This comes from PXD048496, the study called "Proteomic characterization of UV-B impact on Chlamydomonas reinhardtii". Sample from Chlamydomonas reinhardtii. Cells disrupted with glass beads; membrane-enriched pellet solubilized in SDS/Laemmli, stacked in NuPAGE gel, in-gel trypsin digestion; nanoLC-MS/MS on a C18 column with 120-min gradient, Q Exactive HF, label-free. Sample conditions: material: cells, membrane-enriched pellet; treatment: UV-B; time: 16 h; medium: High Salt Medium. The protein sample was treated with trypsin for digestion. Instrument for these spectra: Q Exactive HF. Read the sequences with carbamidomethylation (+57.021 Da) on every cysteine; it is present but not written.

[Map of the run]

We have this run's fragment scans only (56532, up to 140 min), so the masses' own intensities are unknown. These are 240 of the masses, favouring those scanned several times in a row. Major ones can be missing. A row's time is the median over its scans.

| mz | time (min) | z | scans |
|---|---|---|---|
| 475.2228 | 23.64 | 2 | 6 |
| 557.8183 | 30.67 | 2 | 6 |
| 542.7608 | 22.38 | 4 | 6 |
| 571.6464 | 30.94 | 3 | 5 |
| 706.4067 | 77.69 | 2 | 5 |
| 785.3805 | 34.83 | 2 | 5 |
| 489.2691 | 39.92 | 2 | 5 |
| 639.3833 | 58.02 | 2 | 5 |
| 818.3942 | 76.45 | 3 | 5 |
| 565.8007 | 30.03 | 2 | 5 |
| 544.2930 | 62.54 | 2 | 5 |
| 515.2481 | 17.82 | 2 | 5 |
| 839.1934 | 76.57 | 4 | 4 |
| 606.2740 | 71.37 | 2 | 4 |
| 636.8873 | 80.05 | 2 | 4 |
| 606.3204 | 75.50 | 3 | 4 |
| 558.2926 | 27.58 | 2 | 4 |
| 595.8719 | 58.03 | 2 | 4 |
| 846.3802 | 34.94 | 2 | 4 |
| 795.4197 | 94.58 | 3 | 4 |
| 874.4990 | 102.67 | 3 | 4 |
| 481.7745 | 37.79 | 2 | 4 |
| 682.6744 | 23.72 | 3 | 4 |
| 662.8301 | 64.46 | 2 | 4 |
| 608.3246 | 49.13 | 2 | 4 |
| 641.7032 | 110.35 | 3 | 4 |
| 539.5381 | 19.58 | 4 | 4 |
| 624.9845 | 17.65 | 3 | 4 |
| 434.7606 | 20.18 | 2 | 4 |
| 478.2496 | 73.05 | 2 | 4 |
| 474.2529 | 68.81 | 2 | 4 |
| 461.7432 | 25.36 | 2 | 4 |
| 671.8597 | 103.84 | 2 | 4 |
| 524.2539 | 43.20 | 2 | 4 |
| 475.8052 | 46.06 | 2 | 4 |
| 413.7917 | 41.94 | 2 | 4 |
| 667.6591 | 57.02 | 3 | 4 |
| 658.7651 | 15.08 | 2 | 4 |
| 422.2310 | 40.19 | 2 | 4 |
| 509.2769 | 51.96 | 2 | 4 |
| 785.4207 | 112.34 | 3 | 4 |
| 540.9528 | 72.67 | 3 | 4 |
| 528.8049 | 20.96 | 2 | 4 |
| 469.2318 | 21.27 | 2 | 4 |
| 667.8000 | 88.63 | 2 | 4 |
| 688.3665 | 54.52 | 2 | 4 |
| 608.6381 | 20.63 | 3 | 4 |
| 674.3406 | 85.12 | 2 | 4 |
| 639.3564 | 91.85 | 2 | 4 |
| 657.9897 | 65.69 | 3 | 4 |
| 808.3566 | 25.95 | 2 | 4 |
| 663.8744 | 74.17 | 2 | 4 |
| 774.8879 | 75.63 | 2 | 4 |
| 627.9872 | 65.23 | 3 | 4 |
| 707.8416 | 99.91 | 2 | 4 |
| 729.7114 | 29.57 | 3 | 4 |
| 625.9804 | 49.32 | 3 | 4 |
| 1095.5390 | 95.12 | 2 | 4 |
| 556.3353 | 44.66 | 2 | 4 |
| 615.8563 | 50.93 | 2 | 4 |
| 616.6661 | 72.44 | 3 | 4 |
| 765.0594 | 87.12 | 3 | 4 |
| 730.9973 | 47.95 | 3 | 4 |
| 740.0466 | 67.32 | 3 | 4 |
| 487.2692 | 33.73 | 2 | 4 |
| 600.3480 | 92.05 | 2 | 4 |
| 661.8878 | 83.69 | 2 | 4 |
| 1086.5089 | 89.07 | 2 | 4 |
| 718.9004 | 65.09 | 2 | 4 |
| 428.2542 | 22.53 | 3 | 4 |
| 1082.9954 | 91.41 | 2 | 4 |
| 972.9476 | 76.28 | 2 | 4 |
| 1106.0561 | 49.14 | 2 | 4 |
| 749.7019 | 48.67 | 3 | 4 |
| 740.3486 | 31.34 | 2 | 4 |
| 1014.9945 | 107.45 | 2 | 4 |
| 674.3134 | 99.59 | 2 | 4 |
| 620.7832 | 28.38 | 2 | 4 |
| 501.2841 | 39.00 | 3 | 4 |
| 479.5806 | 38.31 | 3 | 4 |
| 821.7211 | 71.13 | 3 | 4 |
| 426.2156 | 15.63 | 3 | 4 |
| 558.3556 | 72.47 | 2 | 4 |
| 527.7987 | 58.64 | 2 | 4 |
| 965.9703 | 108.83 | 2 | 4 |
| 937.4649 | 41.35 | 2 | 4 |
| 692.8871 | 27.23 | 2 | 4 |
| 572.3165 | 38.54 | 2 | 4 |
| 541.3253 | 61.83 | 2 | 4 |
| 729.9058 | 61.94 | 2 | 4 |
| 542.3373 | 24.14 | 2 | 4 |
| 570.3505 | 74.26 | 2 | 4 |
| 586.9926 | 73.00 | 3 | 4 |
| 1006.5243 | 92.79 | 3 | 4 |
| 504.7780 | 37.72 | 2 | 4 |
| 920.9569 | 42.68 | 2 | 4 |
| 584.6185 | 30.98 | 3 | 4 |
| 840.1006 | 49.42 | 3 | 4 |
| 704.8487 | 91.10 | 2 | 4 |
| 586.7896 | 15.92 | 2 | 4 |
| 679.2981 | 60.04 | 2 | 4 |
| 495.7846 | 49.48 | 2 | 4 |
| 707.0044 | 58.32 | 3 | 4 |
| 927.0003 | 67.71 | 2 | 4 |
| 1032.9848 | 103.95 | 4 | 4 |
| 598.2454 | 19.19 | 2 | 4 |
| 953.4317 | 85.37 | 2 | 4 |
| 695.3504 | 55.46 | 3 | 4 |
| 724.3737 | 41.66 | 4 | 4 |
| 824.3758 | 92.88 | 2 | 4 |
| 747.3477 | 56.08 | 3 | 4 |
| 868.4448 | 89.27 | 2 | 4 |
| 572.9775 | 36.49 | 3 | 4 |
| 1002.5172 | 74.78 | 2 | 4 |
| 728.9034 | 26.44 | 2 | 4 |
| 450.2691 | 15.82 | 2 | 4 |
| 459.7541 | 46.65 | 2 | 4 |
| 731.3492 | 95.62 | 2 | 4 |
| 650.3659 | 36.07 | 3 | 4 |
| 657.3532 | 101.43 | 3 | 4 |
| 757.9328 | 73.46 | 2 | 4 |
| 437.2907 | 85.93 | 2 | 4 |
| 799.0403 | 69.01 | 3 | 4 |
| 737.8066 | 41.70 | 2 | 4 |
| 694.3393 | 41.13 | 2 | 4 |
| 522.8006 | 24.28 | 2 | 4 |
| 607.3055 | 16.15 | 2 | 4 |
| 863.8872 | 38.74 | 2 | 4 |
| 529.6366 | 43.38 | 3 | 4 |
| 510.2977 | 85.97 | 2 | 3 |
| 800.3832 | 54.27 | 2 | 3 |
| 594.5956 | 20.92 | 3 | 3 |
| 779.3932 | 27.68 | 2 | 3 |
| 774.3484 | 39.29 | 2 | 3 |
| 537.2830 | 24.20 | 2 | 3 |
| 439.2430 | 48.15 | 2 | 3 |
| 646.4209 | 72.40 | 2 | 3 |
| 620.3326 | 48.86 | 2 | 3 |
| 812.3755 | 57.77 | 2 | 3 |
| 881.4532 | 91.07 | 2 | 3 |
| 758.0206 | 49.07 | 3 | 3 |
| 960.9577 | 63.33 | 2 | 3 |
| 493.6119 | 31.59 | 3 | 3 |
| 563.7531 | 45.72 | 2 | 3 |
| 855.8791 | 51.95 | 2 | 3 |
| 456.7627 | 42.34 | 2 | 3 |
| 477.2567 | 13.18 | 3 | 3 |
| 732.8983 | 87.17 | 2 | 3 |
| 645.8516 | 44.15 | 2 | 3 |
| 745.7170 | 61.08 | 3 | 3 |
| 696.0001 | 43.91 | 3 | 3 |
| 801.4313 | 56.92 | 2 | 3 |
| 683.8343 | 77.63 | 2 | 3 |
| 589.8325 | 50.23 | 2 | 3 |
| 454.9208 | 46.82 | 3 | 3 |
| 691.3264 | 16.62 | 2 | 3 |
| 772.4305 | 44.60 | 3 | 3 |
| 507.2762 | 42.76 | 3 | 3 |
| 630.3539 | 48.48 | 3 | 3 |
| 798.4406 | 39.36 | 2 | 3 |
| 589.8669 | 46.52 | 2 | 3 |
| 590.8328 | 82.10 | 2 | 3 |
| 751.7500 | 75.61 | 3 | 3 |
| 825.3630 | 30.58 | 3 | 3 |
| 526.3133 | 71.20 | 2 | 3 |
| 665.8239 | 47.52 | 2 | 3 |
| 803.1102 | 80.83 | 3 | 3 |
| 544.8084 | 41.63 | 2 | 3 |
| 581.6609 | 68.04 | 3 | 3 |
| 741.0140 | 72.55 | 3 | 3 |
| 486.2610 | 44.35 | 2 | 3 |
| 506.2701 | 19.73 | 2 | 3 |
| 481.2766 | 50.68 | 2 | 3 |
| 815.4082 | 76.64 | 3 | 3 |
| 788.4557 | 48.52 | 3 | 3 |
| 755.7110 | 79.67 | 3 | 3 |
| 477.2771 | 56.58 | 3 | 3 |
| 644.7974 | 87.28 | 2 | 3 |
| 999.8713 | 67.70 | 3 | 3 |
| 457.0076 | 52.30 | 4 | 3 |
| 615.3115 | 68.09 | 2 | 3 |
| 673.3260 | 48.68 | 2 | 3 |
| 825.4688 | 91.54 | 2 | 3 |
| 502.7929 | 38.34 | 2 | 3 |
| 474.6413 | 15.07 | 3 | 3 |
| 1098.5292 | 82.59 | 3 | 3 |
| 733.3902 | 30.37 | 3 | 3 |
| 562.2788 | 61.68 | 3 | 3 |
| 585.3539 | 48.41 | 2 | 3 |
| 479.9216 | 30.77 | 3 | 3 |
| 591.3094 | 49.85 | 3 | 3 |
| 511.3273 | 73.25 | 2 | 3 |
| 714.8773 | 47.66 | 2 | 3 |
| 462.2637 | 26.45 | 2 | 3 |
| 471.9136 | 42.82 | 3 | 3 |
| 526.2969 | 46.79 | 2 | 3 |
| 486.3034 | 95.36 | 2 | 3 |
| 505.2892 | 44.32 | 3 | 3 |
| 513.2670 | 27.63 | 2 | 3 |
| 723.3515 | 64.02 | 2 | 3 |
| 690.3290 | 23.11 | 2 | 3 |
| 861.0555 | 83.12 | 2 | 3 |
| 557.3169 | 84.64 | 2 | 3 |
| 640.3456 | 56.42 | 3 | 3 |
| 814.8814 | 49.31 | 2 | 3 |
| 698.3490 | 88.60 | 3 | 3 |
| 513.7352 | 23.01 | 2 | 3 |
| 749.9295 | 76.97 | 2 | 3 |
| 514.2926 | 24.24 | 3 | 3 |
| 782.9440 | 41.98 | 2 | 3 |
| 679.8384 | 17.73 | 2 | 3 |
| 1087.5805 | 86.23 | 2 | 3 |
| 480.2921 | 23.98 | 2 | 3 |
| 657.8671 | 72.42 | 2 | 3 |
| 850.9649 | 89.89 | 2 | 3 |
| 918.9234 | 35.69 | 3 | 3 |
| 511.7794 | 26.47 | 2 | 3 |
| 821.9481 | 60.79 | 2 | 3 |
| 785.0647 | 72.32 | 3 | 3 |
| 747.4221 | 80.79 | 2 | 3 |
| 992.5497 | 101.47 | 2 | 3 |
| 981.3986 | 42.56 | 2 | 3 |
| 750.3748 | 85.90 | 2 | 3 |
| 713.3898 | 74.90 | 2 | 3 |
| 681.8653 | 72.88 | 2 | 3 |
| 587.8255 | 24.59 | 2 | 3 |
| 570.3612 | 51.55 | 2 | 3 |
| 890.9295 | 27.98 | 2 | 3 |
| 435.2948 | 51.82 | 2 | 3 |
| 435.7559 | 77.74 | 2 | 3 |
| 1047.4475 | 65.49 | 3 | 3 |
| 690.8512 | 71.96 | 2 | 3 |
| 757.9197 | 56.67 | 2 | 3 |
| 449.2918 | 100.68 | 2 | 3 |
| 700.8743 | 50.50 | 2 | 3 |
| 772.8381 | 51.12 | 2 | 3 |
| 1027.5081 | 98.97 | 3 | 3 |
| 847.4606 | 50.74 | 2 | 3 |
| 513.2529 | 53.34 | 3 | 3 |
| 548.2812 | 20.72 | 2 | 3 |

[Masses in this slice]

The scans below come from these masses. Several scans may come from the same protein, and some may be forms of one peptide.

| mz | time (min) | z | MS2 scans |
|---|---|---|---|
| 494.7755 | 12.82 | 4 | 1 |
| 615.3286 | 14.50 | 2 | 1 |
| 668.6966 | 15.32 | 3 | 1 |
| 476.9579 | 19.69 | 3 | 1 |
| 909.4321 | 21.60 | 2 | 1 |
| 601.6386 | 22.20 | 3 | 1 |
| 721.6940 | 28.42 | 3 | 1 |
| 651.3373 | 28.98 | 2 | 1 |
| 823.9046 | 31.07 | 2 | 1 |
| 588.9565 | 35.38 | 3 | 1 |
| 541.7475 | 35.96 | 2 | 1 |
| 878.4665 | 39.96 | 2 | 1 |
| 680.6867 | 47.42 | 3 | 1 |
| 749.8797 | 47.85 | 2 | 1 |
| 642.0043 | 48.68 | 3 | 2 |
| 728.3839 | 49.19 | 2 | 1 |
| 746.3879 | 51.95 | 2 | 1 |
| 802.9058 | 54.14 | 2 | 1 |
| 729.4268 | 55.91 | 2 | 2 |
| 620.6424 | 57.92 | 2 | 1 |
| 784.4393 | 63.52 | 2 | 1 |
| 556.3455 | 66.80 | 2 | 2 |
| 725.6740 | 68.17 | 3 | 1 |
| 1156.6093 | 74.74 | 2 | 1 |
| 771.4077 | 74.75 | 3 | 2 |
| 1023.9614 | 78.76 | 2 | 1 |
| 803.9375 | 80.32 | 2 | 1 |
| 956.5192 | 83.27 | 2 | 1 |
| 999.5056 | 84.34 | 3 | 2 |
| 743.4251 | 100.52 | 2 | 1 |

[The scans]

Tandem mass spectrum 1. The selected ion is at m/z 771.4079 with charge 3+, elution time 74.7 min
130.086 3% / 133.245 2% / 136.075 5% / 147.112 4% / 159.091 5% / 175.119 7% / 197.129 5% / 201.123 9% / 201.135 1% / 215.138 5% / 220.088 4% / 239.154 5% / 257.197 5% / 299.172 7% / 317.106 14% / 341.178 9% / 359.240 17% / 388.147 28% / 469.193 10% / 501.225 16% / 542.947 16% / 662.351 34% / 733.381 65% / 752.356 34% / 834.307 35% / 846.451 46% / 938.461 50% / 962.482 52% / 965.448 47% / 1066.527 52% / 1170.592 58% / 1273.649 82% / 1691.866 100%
First choice: SDNAIILAVTPANADLATSDALR
Confidence: fairly high
Next best: none
From: Dynamin-related GTPase (CHLRE_05g245950v5, A0A2K3DS62)
What each peak is: {"y1": 175.119, "internal-NAI": 299.172, "b3": 317.106, "y3": 359.240, "b4": 388.147, "b5": 501.225, "y6": 662.351, "y7": 733.381, "y8": 846.451}

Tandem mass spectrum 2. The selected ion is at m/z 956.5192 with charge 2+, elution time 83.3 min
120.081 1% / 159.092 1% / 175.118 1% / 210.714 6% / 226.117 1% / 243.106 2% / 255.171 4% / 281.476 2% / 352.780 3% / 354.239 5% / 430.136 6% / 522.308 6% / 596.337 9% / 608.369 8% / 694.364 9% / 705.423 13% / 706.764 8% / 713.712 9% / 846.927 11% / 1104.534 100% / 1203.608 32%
First choice: [Formyl]-IIVNQIVGPQQGDAYLR
Confidence: fairly high
Next best: none
From: ATPase ARSA1 (ARSA1, A8JGB0)
What each peak is: {"y1": 175.118, "internal-PQ": 226.117, "internal-NQ": 243.106, "b2": 255.171, "b3": 354.239, "y4": 522.308, "b5": 596.337, "y6": 694.364, "y10": 1104.534, "y11": 1203.608}

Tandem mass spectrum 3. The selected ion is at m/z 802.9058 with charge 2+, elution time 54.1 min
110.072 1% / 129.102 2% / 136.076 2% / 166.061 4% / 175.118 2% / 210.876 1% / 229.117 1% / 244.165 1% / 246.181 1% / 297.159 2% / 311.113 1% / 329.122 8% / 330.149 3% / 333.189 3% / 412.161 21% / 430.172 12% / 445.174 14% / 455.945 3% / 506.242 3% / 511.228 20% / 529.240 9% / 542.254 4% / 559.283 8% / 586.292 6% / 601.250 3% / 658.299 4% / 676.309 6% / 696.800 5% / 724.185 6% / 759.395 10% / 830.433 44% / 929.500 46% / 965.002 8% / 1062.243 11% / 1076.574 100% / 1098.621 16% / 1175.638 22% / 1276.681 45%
First choice: [Formyl]-HYTVFVASIPESAR
Confidence: fairly high
Next best: none
From: Nudix hydrolase domain-containing protein (CHLRE_12g551800v5, A0A2K3D649)
What each peak is: {"immonium H": 110.072, "immonium Y": 136.076, "b1": 166.061, "y1": 175.118, "b2-H2O": 311.113, "b2": 329.122, "y3": 333.189, "b3-H2O": 412.161, "b3": 430.172, "b4-H2O": 511.228, "b4": 529.240, "y5-NH3": 542.254, "y5": 559.283, "b5-H2O": 658.299, "b5": 676.309, "y7": 759.395, "y8": 830.433, "y9": 929.500, "y10": 1076.574, "y11": 1175.638, "y12": 1276.681}

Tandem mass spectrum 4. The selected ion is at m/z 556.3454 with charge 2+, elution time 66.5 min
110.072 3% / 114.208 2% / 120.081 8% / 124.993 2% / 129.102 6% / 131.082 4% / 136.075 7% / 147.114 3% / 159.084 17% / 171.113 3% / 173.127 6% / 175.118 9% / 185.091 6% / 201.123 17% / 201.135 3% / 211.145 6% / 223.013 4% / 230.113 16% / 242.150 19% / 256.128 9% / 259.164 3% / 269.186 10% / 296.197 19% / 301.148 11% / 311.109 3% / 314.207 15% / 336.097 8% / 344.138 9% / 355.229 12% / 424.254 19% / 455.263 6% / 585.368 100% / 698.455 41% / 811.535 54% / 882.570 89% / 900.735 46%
First choice: SAAALLPSLLR
Confidence: high
Next best: none
From: TOG domain-containing protein (CHLRE_14g633750v5, A0A2K3CZ10)
What each peak is: {"a2": 131.082, "internal-SL-CO": 173.127, "y1": 175.118, "internal-PS": 185.091, "internal-SL": 201.123, "internal-LP": 211.145, "b3": 230.113, "internal-SLL-H2O": 296.197, "b4": 301.148, "internal-SLL": 314.207, "y5": 585.368, "y6": 698.455, "y7": 811.535, "y8": 882.570}

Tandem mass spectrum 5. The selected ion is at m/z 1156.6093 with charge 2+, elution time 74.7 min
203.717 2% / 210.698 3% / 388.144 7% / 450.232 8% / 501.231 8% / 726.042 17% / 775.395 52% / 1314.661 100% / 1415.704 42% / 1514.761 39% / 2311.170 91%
First choice: SDNAIILAVTPANADLATSDALR
Confidence: low
Next best: none
From: Dynamin-related GTPase (CHLRE_05g245950v5, A0A2K3DS62), if the peptide is right
What each peak is: {"b4": 388.144, "b5": 501.231, "y13": 1314.661, "y14": 1415.704, "y15": 1514.761}

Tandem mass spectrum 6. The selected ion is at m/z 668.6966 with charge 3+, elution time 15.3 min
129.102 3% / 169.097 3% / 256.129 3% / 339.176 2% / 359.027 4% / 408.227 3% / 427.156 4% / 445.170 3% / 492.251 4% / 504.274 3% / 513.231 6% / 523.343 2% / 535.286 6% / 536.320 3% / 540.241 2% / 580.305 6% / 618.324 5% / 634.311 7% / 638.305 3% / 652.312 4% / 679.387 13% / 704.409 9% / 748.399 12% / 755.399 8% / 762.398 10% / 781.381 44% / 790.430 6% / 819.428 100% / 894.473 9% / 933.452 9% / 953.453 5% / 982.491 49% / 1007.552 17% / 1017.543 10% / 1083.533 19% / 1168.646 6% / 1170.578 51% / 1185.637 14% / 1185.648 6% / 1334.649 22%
First choice: no peptide assigned

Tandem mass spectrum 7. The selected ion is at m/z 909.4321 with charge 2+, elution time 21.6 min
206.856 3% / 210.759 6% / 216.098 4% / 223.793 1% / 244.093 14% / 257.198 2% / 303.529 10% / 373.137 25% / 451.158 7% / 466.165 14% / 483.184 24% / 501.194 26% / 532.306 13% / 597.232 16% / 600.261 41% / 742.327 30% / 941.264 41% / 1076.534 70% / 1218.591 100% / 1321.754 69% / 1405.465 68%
First choice: [Formyl]-SQEQVAAEQSEAAAAATK
Confidence: low
Next best: none
From: PB1 domain-containing protein (CHLRE_10g430501v5, A0A2K3D9U2), if the peptide is right
What each peak is: {"a2": 216.098, "b2": 244.093, "b3": 373.137, "b4-H2O": 483.184, "b4": 501.194, "y6": 532.306, "b5": 600.261, "b7": 742.327, "y11": 1076.534, "y13": 1218.591}

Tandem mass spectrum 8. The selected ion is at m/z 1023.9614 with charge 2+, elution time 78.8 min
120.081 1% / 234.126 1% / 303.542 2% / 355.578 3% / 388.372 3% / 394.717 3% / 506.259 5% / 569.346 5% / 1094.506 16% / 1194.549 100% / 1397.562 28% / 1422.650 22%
First choice: FTNFDDITTEIEDETTR
Confidence: low
Next best: none
From: Dynamin-related GTPase (CHLRE_05g245950v5, A0A2K3DS62), if the peptide is right
What each peak is: {"immonium F": 120.081, "y4": 506.259, "y10": 1194.549, "y12": 1422.650}

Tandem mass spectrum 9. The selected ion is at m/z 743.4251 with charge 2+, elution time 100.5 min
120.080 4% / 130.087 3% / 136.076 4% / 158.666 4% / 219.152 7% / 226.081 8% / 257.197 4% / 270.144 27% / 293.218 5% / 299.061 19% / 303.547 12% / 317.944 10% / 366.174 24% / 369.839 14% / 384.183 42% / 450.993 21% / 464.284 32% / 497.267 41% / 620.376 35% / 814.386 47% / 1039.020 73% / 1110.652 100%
First choice: [Formyl]-LQNLLQQGVFVAK
Confidence: low
Next best: none
From: PB1 domain-containing protein (CHLRE_10g430501v5, A0A2K3D9U2), if the peptide is right
What each peak is: {"immonium F": 120.080, "y1-NH3": 130.087, "b2": 270.144, "b3-H2O": 366.174, "b3": 384.183, "y4": 464.284, "b4": 497.267, "y6": 620.376}

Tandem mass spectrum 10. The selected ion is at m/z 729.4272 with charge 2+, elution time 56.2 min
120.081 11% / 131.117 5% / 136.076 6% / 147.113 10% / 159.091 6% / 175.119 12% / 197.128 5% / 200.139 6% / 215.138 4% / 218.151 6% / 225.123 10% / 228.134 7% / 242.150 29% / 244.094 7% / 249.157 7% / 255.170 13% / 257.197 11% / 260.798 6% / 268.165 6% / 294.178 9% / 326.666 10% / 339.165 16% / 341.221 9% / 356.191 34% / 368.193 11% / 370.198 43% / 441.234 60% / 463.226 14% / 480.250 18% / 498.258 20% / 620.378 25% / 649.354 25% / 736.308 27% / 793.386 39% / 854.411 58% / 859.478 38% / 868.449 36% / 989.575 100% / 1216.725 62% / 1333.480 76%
First choice: LQNLLQQGVFVAK
Confidence: high
Next best: none
From: PB1 domain-containing protein (CHLRE_10g430501v5, A0A2K3D9U2)
What each peak is: {"immonium F": 120.081, "y1": 147.113, "y2-H2O": 200.139, "y2": 218.151, "b2-NH3": 225.123, "b2": 242.150, "b3-NH3": 339.165, "b3": 356.191, "y6": 620.378, "y8-NH3": 859.478, "y9": 989.575, "y11": 1216.725}

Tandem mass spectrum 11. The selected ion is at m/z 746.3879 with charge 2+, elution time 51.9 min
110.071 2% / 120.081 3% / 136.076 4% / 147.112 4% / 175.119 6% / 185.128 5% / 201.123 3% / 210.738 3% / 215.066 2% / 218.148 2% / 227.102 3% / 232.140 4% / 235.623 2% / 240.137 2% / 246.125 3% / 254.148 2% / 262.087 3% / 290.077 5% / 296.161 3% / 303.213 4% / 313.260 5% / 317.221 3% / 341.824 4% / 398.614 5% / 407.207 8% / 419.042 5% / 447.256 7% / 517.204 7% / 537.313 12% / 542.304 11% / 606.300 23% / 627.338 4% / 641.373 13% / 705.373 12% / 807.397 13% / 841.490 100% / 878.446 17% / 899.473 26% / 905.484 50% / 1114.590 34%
First choice: ALECISLVGM[Oxidation]AVGR
Confidence: fairly high
Next best: none
From: TOG domain-containing protein (CHLRE_14g633750v5, A0A2K3CZ10)
What each peak is: {"y1": 175.119, "b2": 185.128, "y2": 232.140, "b3-H2O": 296.161, "y6-CH4SO": 542.304, "y6": 606.300, "y7-CH4SO": 641.373, "y7": 705.373, "y9-CH4SO": 841.490, "y9": 905.484}

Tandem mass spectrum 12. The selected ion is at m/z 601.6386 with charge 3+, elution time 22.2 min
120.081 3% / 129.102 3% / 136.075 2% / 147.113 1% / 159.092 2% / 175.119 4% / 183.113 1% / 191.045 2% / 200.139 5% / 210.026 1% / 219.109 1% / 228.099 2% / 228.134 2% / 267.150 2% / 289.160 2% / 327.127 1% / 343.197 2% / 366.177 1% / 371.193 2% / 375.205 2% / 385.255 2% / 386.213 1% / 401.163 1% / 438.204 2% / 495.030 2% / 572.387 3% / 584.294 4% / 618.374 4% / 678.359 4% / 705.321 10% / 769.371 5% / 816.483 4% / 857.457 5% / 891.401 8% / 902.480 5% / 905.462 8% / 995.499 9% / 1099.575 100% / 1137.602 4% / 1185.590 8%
First choice: NLFSGGQPGEEDVAVKR
Confidence: fairly high
Next best: none
From: ATPase ARSA1 (ARSA1, A8JGB0)
What each peak is: {"immonium F": 120.081, "y1": 175.119, "a2": 200.139, "b2": 228.134, "b3": 375.205, "y3-NH3": 385.255, "y5": 572.387, "y10": 1099.575}

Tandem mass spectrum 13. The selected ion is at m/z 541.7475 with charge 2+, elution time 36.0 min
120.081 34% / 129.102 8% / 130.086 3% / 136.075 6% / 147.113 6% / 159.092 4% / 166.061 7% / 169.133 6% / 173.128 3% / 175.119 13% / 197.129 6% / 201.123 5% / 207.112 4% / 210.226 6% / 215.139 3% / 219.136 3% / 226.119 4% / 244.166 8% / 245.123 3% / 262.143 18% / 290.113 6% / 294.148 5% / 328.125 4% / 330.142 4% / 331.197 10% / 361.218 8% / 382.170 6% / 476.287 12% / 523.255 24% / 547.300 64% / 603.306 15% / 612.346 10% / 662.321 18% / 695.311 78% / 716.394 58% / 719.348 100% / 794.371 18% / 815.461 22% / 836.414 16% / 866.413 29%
First choice: ESFGDWVSR
Confidence: high
Next best: none
From: Uncharacterized protein (CHLRE_08g365692v5, A0A2K3DGU2)
What each peak is: {"immonium F": 120.081, "immonium W": 159.092, "y1": 175.119, "y2-NH3": 245.123, "y3": 361.218, "y4": 547.300, "y5": 662.321, "y6": 719.348, "y7": 866.413}

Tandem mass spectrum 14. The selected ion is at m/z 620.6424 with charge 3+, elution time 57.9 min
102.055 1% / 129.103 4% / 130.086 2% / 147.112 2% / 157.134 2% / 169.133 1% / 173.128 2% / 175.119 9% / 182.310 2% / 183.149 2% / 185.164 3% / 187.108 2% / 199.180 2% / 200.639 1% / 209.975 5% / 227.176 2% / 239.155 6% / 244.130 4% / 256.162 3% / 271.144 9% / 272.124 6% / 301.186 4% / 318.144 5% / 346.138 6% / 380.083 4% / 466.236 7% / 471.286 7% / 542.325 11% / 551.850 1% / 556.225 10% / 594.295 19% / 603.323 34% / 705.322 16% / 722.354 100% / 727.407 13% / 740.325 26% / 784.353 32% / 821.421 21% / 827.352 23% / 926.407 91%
First choice: ADMHTALGELVQQYQR
Confidence: high
Next best: none
From: PB1 domain-containing protein (CHLRE_10g430501v5, A0A2K3D9U2)
What each peak is: {"immonium E": 102.055, "y1": 175.119, "y3": 466.236, "b5": 556.225, "y4": 594.295, "y5-NH3": 705.322, "y5": 722.354, "b7": 740.325, "y6": 821.421, "b9": 926.407}

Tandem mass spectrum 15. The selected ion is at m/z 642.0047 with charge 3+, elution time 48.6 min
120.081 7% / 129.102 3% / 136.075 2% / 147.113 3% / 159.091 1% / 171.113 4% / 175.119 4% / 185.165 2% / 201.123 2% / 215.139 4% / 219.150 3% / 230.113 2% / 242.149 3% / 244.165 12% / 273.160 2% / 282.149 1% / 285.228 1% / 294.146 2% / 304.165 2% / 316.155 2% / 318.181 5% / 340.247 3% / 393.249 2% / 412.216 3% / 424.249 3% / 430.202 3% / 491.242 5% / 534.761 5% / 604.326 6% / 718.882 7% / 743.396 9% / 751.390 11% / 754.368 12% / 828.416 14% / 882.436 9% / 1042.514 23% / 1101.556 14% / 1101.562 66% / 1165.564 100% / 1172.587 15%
First choice: IGFVAGTIPADKVM[Oxidation]GFER
Confidence: fairly high
Next best: none
From: V-type proton ATPase subunit a (CHLRE_09g402500v5, A8J1K0)
What each peak is: {"immonium F": 120.081, "b2": 171.113, "y1": 175.119, "internal-AGT": 230.113, "y2": 304.165, "b3": 318.181, "internal-PADK": 412.216, "y9²⁺": 534.761, "y10-CH4SO": 1101.562, "y10": 1165.564}

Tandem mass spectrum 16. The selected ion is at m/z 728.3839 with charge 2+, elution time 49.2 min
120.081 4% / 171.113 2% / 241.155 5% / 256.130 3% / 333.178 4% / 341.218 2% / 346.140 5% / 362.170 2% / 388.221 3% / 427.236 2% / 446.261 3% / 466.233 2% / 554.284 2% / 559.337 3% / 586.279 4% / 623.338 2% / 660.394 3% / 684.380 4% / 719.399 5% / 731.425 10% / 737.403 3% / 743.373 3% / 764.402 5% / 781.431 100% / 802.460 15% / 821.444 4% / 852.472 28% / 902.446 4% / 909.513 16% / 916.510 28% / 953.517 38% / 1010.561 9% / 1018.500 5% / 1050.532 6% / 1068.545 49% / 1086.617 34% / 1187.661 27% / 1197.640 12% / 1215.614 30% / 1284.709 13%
First choice: [Formyl]-IVFDTAPTGHTLR
Confidence: fairly high
Next best: none
From: ATPase ARSA1 (ARSA1, A8JGB0) (or a close relative)
What each peak is: {"immonium F": 120.081, "b2": 241.155, "internal-PTG": 256.130, "internal-VFD": 362.170, "b3": 388.221, "y6": 684.380, "y7-NH3": 764.402, "y7": 781.431, "y8": 852.472, "y9": 953.517, "y10-H2O": 1050.532, "y10": 1068.545, "y11": 1215.614}

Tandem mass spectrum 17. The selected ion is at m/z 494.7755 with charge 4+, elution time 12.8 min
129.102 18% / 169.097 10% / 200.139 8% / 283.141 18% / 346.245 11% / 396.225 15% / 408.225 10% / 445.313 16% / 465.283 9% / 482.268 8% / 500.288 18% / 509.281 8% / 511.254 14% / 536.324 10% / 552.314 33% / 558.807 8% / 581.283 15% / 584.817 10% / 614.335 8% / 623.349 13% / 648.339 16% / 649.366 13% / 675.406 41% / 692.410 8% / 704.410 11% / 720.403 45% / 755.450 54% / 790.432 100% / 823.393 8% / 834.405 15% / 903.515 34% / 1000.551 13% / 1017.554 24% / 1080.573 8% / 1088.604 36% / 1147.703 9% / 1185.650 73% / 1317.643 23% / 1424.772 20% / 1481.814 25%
First choice: SPAKPAPAAPANLDTEVAKK
Confidence: high
Next best: none
From: PB1 domain-containing protein (CHLRE_10g430501v5, A0A2K3D9U2)
What each peak is: {"y1-H2O": 129.102, "internal-PA": 169.097, "internal-AK": 200.139, "internal-PAN": 283.141, "y3": 346.245, "b9²⁺": 396.225, "internal-PAPAA": 408.225, "y4": 445.313, "internal-PAKPA": 465.283, "y9²⁺": 509.281, "internal-PANLD": 511.254, "b6": 552.314, "b7": 649.366, "y6": 675.406, "a8": 692.410, "b8": 720.403, "y7": 790.432, "y8": 903.515, "y9": 1017.554, "y10": 1088.604, "y11": 1185.650, "y14": 1424.772}

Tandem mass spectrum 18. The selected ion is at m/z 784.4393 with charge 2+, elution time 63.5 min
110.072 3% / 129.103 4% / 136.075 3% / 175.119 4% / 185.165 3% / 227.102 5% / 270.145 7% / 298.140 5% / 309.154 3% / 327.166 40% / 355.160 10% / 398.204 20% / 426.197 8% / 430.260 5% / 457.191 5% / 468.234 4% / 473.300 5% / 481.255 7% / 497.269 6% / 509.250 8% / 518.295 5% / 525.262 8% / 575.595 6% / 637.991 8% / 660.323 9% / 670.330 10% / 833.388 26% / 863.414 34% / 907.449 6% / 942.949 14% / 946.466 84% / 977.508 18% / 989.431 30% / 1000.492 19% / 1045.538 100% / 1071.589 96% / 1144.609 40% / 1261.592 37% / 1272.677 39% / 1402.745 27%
First choice: [Formyl]-LQGAVPAETISGVVAK
Confidence: low
Next best: none
From: TOG domain-containing protein (CHLRE_14g633750v5, A0A2K3CZ10), if the peptide is right
What each peak is: {"y1-H2O": 129.103, "b2": 270.145, "internal-PAE": 298.140, "b3-H2O": 309.154, "b3": 327.166, "b4": 398.204, "y5": 473.300, "b5": 497.269, "y11": 1071.589}

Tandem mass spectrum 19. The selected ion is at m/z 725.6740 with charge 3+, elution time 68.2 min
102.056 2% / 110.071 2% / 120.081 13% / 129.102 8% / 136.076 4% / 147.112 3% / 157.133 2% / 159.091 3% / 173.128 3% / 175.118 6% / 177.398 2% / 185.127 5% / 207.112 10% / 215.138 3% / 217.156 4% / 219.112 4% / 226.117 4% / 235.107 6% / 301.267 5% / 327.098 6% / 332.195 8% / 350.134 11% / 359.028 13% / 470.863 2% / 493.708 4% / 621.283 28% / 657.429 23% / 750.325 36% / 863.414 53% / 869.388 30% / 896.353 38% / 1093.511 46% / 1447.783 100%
First choice: KFTNFDDITTEIEDETTR
Confidence: fairly high
Next best: none
From: Dynamin-related GTPase (CHLRE_05g245950v5, A0A2K3DS62)
What each peak is: {"immonium E": 102.056, "immonium F": 120.081, "y1": 175.118, "y5": 621.283, "y6": 750.325, "y7": 863.414, "y9": 1093.511}

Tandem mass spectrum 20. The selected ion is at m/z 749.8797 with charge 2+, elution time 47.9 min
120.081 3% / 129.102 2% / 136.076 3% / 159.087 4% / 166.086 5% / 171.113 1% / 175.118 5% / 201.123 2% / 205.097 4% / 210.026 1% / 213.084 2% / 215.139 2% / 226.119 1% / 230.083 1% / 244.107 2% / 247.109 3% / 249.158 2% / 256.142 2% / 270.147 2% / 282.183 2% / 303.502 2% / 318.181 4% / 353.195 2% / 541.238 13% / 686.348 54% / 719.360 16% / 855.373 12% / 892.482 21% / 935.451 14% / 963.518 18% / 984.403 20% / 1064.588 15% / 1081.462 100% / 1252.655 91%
First choice: VM[Oxidation]STTAYLEQLAR
Confidence: fairly high
Next best: none
From: TOG domain-containing protein (CHLRE_14g633750v5, A0A2K3CZ10)
What each peak is: {"immonium Y": 136.076, "y1": 175.118, "b2": 247.109, "y7": 892.482, "y8": 963.518, "y9": 1064.588, "y11": 1252.655}

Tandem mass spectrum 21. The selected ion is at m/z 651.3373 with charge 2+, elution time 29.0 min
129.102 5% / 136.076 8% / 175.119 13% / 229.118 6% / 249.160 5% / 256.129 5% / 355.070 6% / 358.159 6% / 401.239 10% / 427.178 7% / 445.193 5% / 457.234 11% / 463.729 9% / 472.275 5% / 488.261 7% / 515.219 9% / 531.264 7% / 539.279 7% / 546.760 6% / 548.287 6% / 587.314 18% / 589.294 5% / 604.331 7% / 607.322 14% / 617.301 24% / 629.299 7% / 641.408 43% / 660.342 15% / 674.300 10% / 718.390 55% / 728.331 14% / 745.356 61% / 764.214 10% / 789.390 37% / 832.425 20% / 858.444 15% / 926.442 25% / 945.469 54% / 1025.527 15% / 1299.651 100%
First choice: YLVHEWGIER
Confidence: high
Next best: none
From: Uncharacterized protein (CHLRE_08g365692v5, A0A2K3DGU2)
What each peak is: {"immonium Y": 136.076, "y1": 175.119, "a2": 249.160, "y4-NH3": 457.234, "y7²⁺": 463.729, "y5": 660.342, "y6": 789.390, "y7": 926.442, "y8": 1025.527}

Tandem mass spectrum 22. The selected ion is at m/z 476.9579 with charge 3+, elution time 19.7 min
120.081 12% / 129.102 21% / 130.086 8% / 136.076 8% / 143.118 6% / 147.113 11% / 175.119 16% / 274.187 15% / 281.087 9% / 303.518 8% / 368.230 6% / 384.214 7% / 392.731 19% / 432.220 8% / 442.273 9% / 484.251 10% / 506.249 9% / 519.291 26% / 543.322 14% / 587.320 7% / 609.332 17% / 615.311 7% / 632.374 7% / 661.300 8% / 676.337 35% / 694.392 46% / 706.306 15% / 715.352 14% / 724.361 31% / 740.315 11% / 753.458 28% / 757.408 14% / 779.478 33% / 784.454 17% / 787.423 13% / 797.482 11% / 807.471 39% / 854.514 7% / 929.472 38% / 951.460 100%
First choice: LKEAINKLPFQK
Confidence: fairly high
Next best: none
From: Dynamin-related GTPase (CHLRE_05g245950v5, A0A2K3DS62)
What each peak is: {"immonium F": 120.081, "y1-H2O": 129.102, "y1-NH3": 130.086, "y1": 147.113, "b4": 442.273, "y4": 519.291, "y5": 632.374, "b7-H2O": 779.478, "b7": 797.482}

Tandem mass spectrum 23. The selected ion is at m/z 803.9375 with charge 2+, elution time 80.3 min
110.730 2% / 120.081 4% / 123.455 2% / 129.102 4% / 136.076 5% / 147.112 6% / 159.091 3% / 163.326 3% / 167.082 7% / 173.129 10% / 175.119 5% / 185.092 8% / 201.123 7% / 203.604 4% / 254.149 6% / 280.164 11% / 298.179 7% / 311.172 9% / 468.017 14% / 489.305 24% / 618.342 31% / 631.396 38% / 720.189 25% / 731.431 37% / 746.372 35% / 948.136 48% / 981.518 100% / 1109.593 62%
First choice: SLPSIQSYIEGTIAK
Confidence: high
Next best: none
From: Dynamin-related GTPase (CHLRE_05g245950v5, A0A2K3DS62)
What each peak is: {"y1-H2O": 129.102, "immonium Y": 136.076, "y1": 147.112, "internal-PS-H2O": 167.082, "a2": 173.129, "internal-PS": 185.092, "b2": 201.123, "b3-H2O": 280.164, "b3": 298.179, "y5": 489.305, "y6": 618.342, "y7": 731.431, "y9": 981.518, "y10": 1109.593}

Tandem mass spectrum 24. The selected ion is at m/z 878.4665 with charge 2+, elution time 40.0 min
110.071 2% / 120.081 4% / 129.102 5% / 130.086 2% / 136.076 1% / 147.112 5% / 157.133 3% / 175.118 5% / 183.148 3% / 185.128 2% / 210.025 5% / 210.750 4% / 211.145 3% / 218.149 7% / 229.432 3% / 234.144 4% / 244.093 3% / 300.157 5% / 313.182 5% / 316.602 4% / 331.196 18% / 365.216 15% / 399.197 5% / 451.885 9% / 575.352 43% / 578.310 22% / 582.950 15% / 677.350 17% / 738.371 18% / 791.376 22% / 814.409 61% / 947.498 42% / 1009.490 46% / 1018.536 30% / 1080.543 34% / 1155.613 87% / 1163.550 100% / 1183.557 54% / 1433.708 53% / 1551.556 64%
First choice: ALDSTIHAEAATPLFAK
Confidence: high
Next best: none
From: PB1 domain-containing protein (CHLRE_10g430501v5, A0A2K3D9U2)
What each peak is: {"immonium H": 110.071, "immonium F": 120.081, "y1-H2O": 129.102, "y1-NH3": 130.086, "y1": 147.112, "a2": 157.133, "internal-PL-CO": 183.148, "b2": 185.128, "internal-PL": 211.145, "y2": 218.149, "b3": 300.157, "y3": 365.216, "y5": 575.352, "y11²⁺": 578.310, "b7": 738.371, "b10": 1009.490, "y10": 1018.536, "b11": 1080.543, "y11": 1155.613, "b12-H2O": 1163.550}

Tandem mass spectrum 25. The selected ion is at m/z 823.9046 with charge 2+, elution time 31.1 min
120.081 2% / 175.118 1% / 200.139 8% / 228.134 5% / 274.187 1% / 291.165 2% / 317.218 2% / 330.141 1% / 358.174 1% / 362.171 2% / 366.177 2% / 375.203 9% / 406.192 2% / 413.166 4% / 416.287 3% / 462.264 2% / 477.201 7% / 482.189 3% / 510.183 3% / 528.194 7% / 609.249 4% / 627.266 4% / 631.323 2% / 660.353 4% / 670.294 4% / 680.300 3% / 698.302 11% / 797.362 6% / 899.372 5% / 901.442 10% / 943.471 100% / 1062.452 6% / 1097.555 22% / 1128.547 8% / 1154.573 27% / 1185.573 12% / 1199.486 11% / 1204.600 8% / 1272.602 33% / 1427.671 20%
Compared with scan 12, the neutral mass is about 156.10 Da lighter. The peaks in common include scan 12's b2 and b3. Shifted by that mass: that scan's y5 to 416.287 (y4 here), y10 to 943.471 (y9 here).
First choice: NLFSGGQPGEEDVAVK
Confidence: high
Next best: none
From: ATPase ARSA1 (ARSA1, A8JGB0)
What each peak is: {"immonium F": 120.081, "a2": 200.139, "b2": 228.134, "y3": 317.218, "internal-SGGQ": 330.141, "b3-NH3": 358.174, "b3": 375.203, "internal-PGEE": 413.166, "y4": 416.287, "internal-PGEED": 528.194, "internal-PGEEDV": 627.266, "y6": 660.353, "y9": 943.471, "y11": 1128.547, "y12": 1185.573, "y13": 1272.602}

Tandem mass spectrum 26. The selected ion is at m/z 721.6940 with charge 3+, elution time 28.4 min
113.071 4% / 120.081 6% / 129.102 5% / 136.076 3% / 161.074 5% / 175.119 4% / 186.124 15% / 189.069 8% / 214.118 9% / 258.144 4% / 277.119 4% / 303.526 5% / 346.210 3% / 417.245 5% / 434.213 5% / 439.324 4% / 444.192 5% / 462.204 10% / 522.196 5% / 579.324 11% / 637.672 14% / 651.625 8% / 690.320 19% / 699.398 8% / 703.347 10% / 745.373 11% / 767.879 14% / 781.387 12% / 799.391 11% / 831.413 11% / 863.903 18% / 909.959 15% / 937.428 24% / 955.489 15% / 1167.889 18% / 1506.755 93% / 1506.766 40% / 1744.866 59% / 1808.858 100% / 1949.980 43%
First choice: NVMGPSAPFTNRPDYVAAQK
Confidence: fairly high
Next best: none
From: Uncharacterized protein (CHLRE_08g365692v5, A0A2K3DGU2)
What each peak is: {"immonium F": 120.081, "y1-H2O": 129.102, "immonium Y": 136.076, "a2": 186.124, "b2": 214.118, "y2-NH3": 258.144, "y3": 346.210, "y4": 417.245, "y13-NH3²⁺": 745.373, "y17²⁺": 909.959, "y13": 1506.766, "y16-NH3": 1744.866}

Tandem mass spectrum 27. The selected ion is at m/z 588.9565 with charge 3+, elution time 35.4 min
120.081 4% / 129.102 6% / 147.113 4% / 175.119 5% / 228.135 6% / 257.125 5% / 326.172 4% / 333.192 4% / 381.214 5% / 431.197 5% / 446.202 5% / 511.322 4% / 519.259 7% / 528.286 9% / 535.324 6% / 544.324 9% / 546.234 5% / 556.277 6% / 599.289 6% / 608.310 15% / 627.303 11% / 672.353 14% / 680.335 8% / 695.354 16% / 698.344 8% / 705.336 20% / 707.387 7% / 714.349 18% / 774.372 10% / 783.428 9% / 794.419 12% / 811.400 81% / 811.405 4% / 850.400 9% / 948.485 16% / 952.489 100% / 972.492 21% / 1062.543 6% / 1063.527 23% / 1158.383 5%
First choice: VAEGGAAAAAANPGEFSFK
Confidence: fairly high
Next best: none
From: PB1 domain-containing protein (CHLRE_10g430501v5, A0A2K3D9U2)
What each peak is: {"immonium F": 120.081, "y1-H2O": 129.102, "y1": 147.113, "internal-AAN": 257.125, "y3": 381.214, "internal-PGEF": 431.197, "y4": 528.286, "b7": 556.277, "b8": 627.303, "b9-H2O": 680.335, "b9": 698.344, "y6": 714.349, "y7": 811.400}

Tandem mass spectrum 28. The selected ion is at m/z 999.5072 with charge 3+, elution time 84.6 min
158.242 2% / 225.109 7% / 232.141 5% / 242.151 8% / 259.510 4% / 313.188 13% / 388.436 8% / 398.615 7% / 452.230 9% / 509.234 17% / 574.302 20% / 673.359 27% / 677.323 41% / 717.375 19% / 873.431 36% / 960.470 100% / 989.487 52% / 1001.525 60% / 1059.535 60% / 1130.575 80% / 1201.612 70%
First choice: AVAAPPGQEPAPPGSGPAATAAAVSEAVAAAEGR
Confidence: fairly high
Next best: none
From: Aminoacyl-transfer RNA synthetases class-II family profile domain-containing protein (CHLRE_02g142352v5, A0A2K3E417)
What each peak is: {"y2": 232.141, "b3": 242.151, "b4": 313.188, "internal-PPGQE": 509.234, "y6": 574.302, "y7": 673.359, "y9": 873.431, "y10": 960.470, "b11": 989.487, "y11": 1059.535, "y12": 1130.575, "y13": 1201.612}

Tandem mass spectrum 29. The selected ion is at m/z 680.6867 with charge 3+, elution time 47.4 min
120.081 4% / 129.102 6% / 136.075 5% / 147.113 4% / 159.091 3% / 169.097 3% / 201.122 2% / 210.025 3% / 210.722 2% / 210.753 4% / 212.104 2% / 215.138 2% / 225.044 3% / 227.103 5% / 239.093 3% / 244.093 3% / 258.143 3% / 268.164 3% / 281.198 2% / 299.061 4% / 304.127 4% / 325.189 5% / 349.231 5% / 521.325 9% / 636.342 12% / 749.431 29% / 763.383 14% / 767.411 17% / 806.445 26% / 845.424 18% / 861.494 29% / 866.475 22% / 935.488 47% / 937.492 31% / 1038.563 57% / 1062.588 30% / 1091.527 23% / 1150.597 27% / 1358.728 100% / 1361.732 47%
First choice: NENKEYLTIEGLDAFRK
Confidence: fairly high
Next best: none
From: Aspartate aminotransferase (CHLRE_02g097900v5, A8I263)
What each peak is: {"immonium F": 120.081, "y1-H2O": 129.102, "immonium Y": 136.075, "y1": 147.113, "b2": 244.093, "y4": 521.325, "y5": 636.342, "y6": 749.431, "y7": 806.445, "y8": 935.488}

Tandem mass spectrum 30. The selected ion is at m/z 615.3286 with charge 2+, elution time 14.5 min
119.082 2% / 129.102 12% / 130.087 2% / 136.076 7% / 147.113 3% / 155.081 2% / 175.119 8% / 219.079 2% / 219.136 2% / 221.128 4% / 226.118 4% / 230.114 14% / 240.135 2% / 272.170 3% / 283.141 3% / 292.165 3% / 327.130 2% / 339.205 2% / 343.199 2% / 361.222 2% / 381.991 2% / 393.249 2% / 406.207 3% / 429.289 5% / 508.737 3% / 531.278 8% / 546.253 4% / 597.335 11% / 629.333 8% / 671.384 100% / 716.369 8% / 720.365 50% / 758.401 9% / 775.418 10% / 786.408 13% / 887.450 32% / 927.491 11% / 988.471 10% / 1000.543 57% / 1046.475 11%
First choice: TQLTDPATGAVR
Confidence: fairly high
Next best: none
From: Uncharacterized protein (CHLRE_12g522450v5, A8J5T5)
What each peak is: {"y1": 175.119, "b2": 230.114, "b3": 343.199, "y7": 671.384, "y8": 786.408, "y9": 887.450, "y10": 1000.543}

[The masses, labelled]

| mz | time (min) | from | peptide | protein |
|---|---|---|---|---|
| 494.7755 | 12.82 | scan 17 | SPAKPAPAAPANLDTEVAKK | PB1 domain-containing protein (A0A2K3D9U2) |
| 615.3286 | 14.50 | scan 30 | TQLTDPATGAVR | Uncharacterized protein (A8J5T5) |
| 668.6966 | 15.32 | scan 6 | unknown | - |
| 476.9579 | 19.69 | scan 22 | LKEAINKLPFQK | Dynamin-related GTPase (A0A2K3DS62) |
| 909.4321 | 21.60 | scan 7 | [Formyl]-SQEQVAAEQSEAAAAATK (only a guess) | PB1 domain-containing protein (A0A2K3D9U2), if the peptide is right |
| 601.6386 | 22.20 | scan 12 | NLFSGGQPGEEDVAVKR | ARSA1 |
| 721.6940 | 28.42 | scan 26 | NVMGPSAPFTNRPDYVAAQK | Uncharacterized protein (A0A2K3DGU2) |
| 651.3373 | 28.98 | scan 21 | YLVHEWGIER | Uncharacterized protein (A0A2K3DGU2) |
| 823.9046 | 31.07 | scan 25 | NLFSGGQPGEEDVAVK | ARSA1 |
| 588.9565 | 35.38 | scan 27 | VAEGGAAAAAANPGEFSFK | PB1 domain-containing protein (A0A2K3D9U2) |
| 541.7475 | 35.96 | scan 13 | ESFGDWVSR | Uncharacterized protein (A0A2K3DGU2) |
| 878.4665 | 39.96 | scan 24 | ALDSTIHAEAATPLFAK | PB1 domain-containing protein (A0A2K3D9U2) |
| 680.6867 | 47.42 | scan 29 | NENKEYLTIEGLDAFRK | Aspartate aminotransferase (A8I263) |
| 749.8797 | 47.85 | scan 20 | VM[Oxidation]STTAYLEQLAR | TOG domain-containing protein (A0A2K3CZ10) |
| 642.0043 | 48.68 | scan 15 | IGFVAGTIPADKVM[Oxidation]GFER | V-type proton ATPase subunit a (A8J1K0) |
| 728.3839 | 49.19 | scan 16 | [Formyl]-IVFDTAPTGHTLR | ARSA1 (or a close relative) |
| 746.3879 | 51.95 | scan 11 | ALECISLVGM[Oxidation]AVGR | TOG domain-containing protein (A0A2K3CZ10) |
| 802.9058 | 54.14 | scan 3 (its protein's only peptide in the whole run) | [Formyl]-HYTVFVASIPESAR | Nudix hydrolase domain-containing protein (A0A2K3D649) (rests on one peptide) |
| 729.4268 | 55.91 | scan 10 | LQNLLQQGVFVAK | PB1 domain-containing protein (A0A2K3D9U2) |
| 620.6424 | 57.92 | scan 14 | ADMHTALGELVQQYQR | PB1 domain-containing protein (A0A2K3D9U2) |
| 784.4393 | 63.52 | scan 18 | [Formyl]-LQGAVPAETISGVVAK (only a guess) | TOG domain-containing protein (A0A2K3CZ10), if the peptide is right |
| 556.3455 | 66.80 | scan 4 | SAAALLPSLLR | TOG domain-containing protein (A0A2K3CZ10) |
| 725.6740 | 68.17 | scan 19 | KFTNFDDITTEIEDETTR | Dynamin-related GTPase (A0A2K3DS62) |
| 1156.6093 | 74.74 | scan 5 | SDNAIILAVTPANADLATSDALR (uncertain) | Dynamin-related GTPase (A0A2K3DS62), if the peptide is right |
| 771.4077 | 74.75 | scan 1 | SDNAIILAVTPANADLATSDALR | Dynamin-related GTPase (A0A2K3DS62) |
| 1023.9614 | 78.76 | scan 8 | FTNFDDITTEIEDETTR (uncertain) | Dynamin-related GTPase (A0A2K3DS62), if the peptide is right |
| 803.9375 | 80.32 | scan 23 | SLPSIQSYIEGTIAK | Dynamin-related GTPase (A0A2K3DS62) |
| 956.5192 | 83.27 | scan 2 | [Formyl]-IIVNQIVGPQQGDAYLR | ARSA1 |
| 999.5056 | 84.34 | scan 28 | AVAAPPGQEPAPPGSGPAATAAAVSEAVAAAEGR | Aminoacyl-transfer RNA synthetases class-II family profile domain-containing protein (A0A2K3E417) |
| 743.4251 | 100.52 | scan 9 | [Formyl]-LQNLLQQGVFVAK (only a guess) | PB1 domain-containing protein (A0A2K3D9U2), if the peptide is right |

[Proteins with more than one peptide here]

- Scans 1, 19, 22 and 23: 4 peptides of Dynamin-related GTPase (CHLRE_05g245950v5, A0A2K3DS62). These scans cover residues 96-113, 175-197, 300-314 and 370-381 of its 628 residues. Scans 5 and 8 may belong here too.
- Scans 2, 12, 16 and 25: 4 peptides of ATPase ARSA1 (ARSA1, A8JGB0). These scans cover residues 258-270, 369-385 and 639-655 of its 777 residues. 1 of the peptides could also come from a close relative.
- Scans 4, 11 and 20: 3 peptides of TOG domain-containing protein (CHLRE_14g633750v5, A0A2K3CZ10). These scans cover residues 410-422, 569-582 and 738-748 of its 1129 residues. Scan 18 may belong here too.
- Scans 10, 14, 17, 24 and 27: 5 peptides of PB1 domain-containing protein (CHLRE_10g430501v5, A0A2K3D9U2). These scans cover residues 8-27, 188-200, 253-268, 376-392 and 562-580 of its 690 residues. Scans 7 and 9 may belong here too.
- Scans 13, 21 and 26: 3 peptides of Uncharacterized protein (CHLRE_08g365692v5, A0A2K3DGU2). These scans cover residues 173-192, 353-362 and 430-438 of its 490 residues.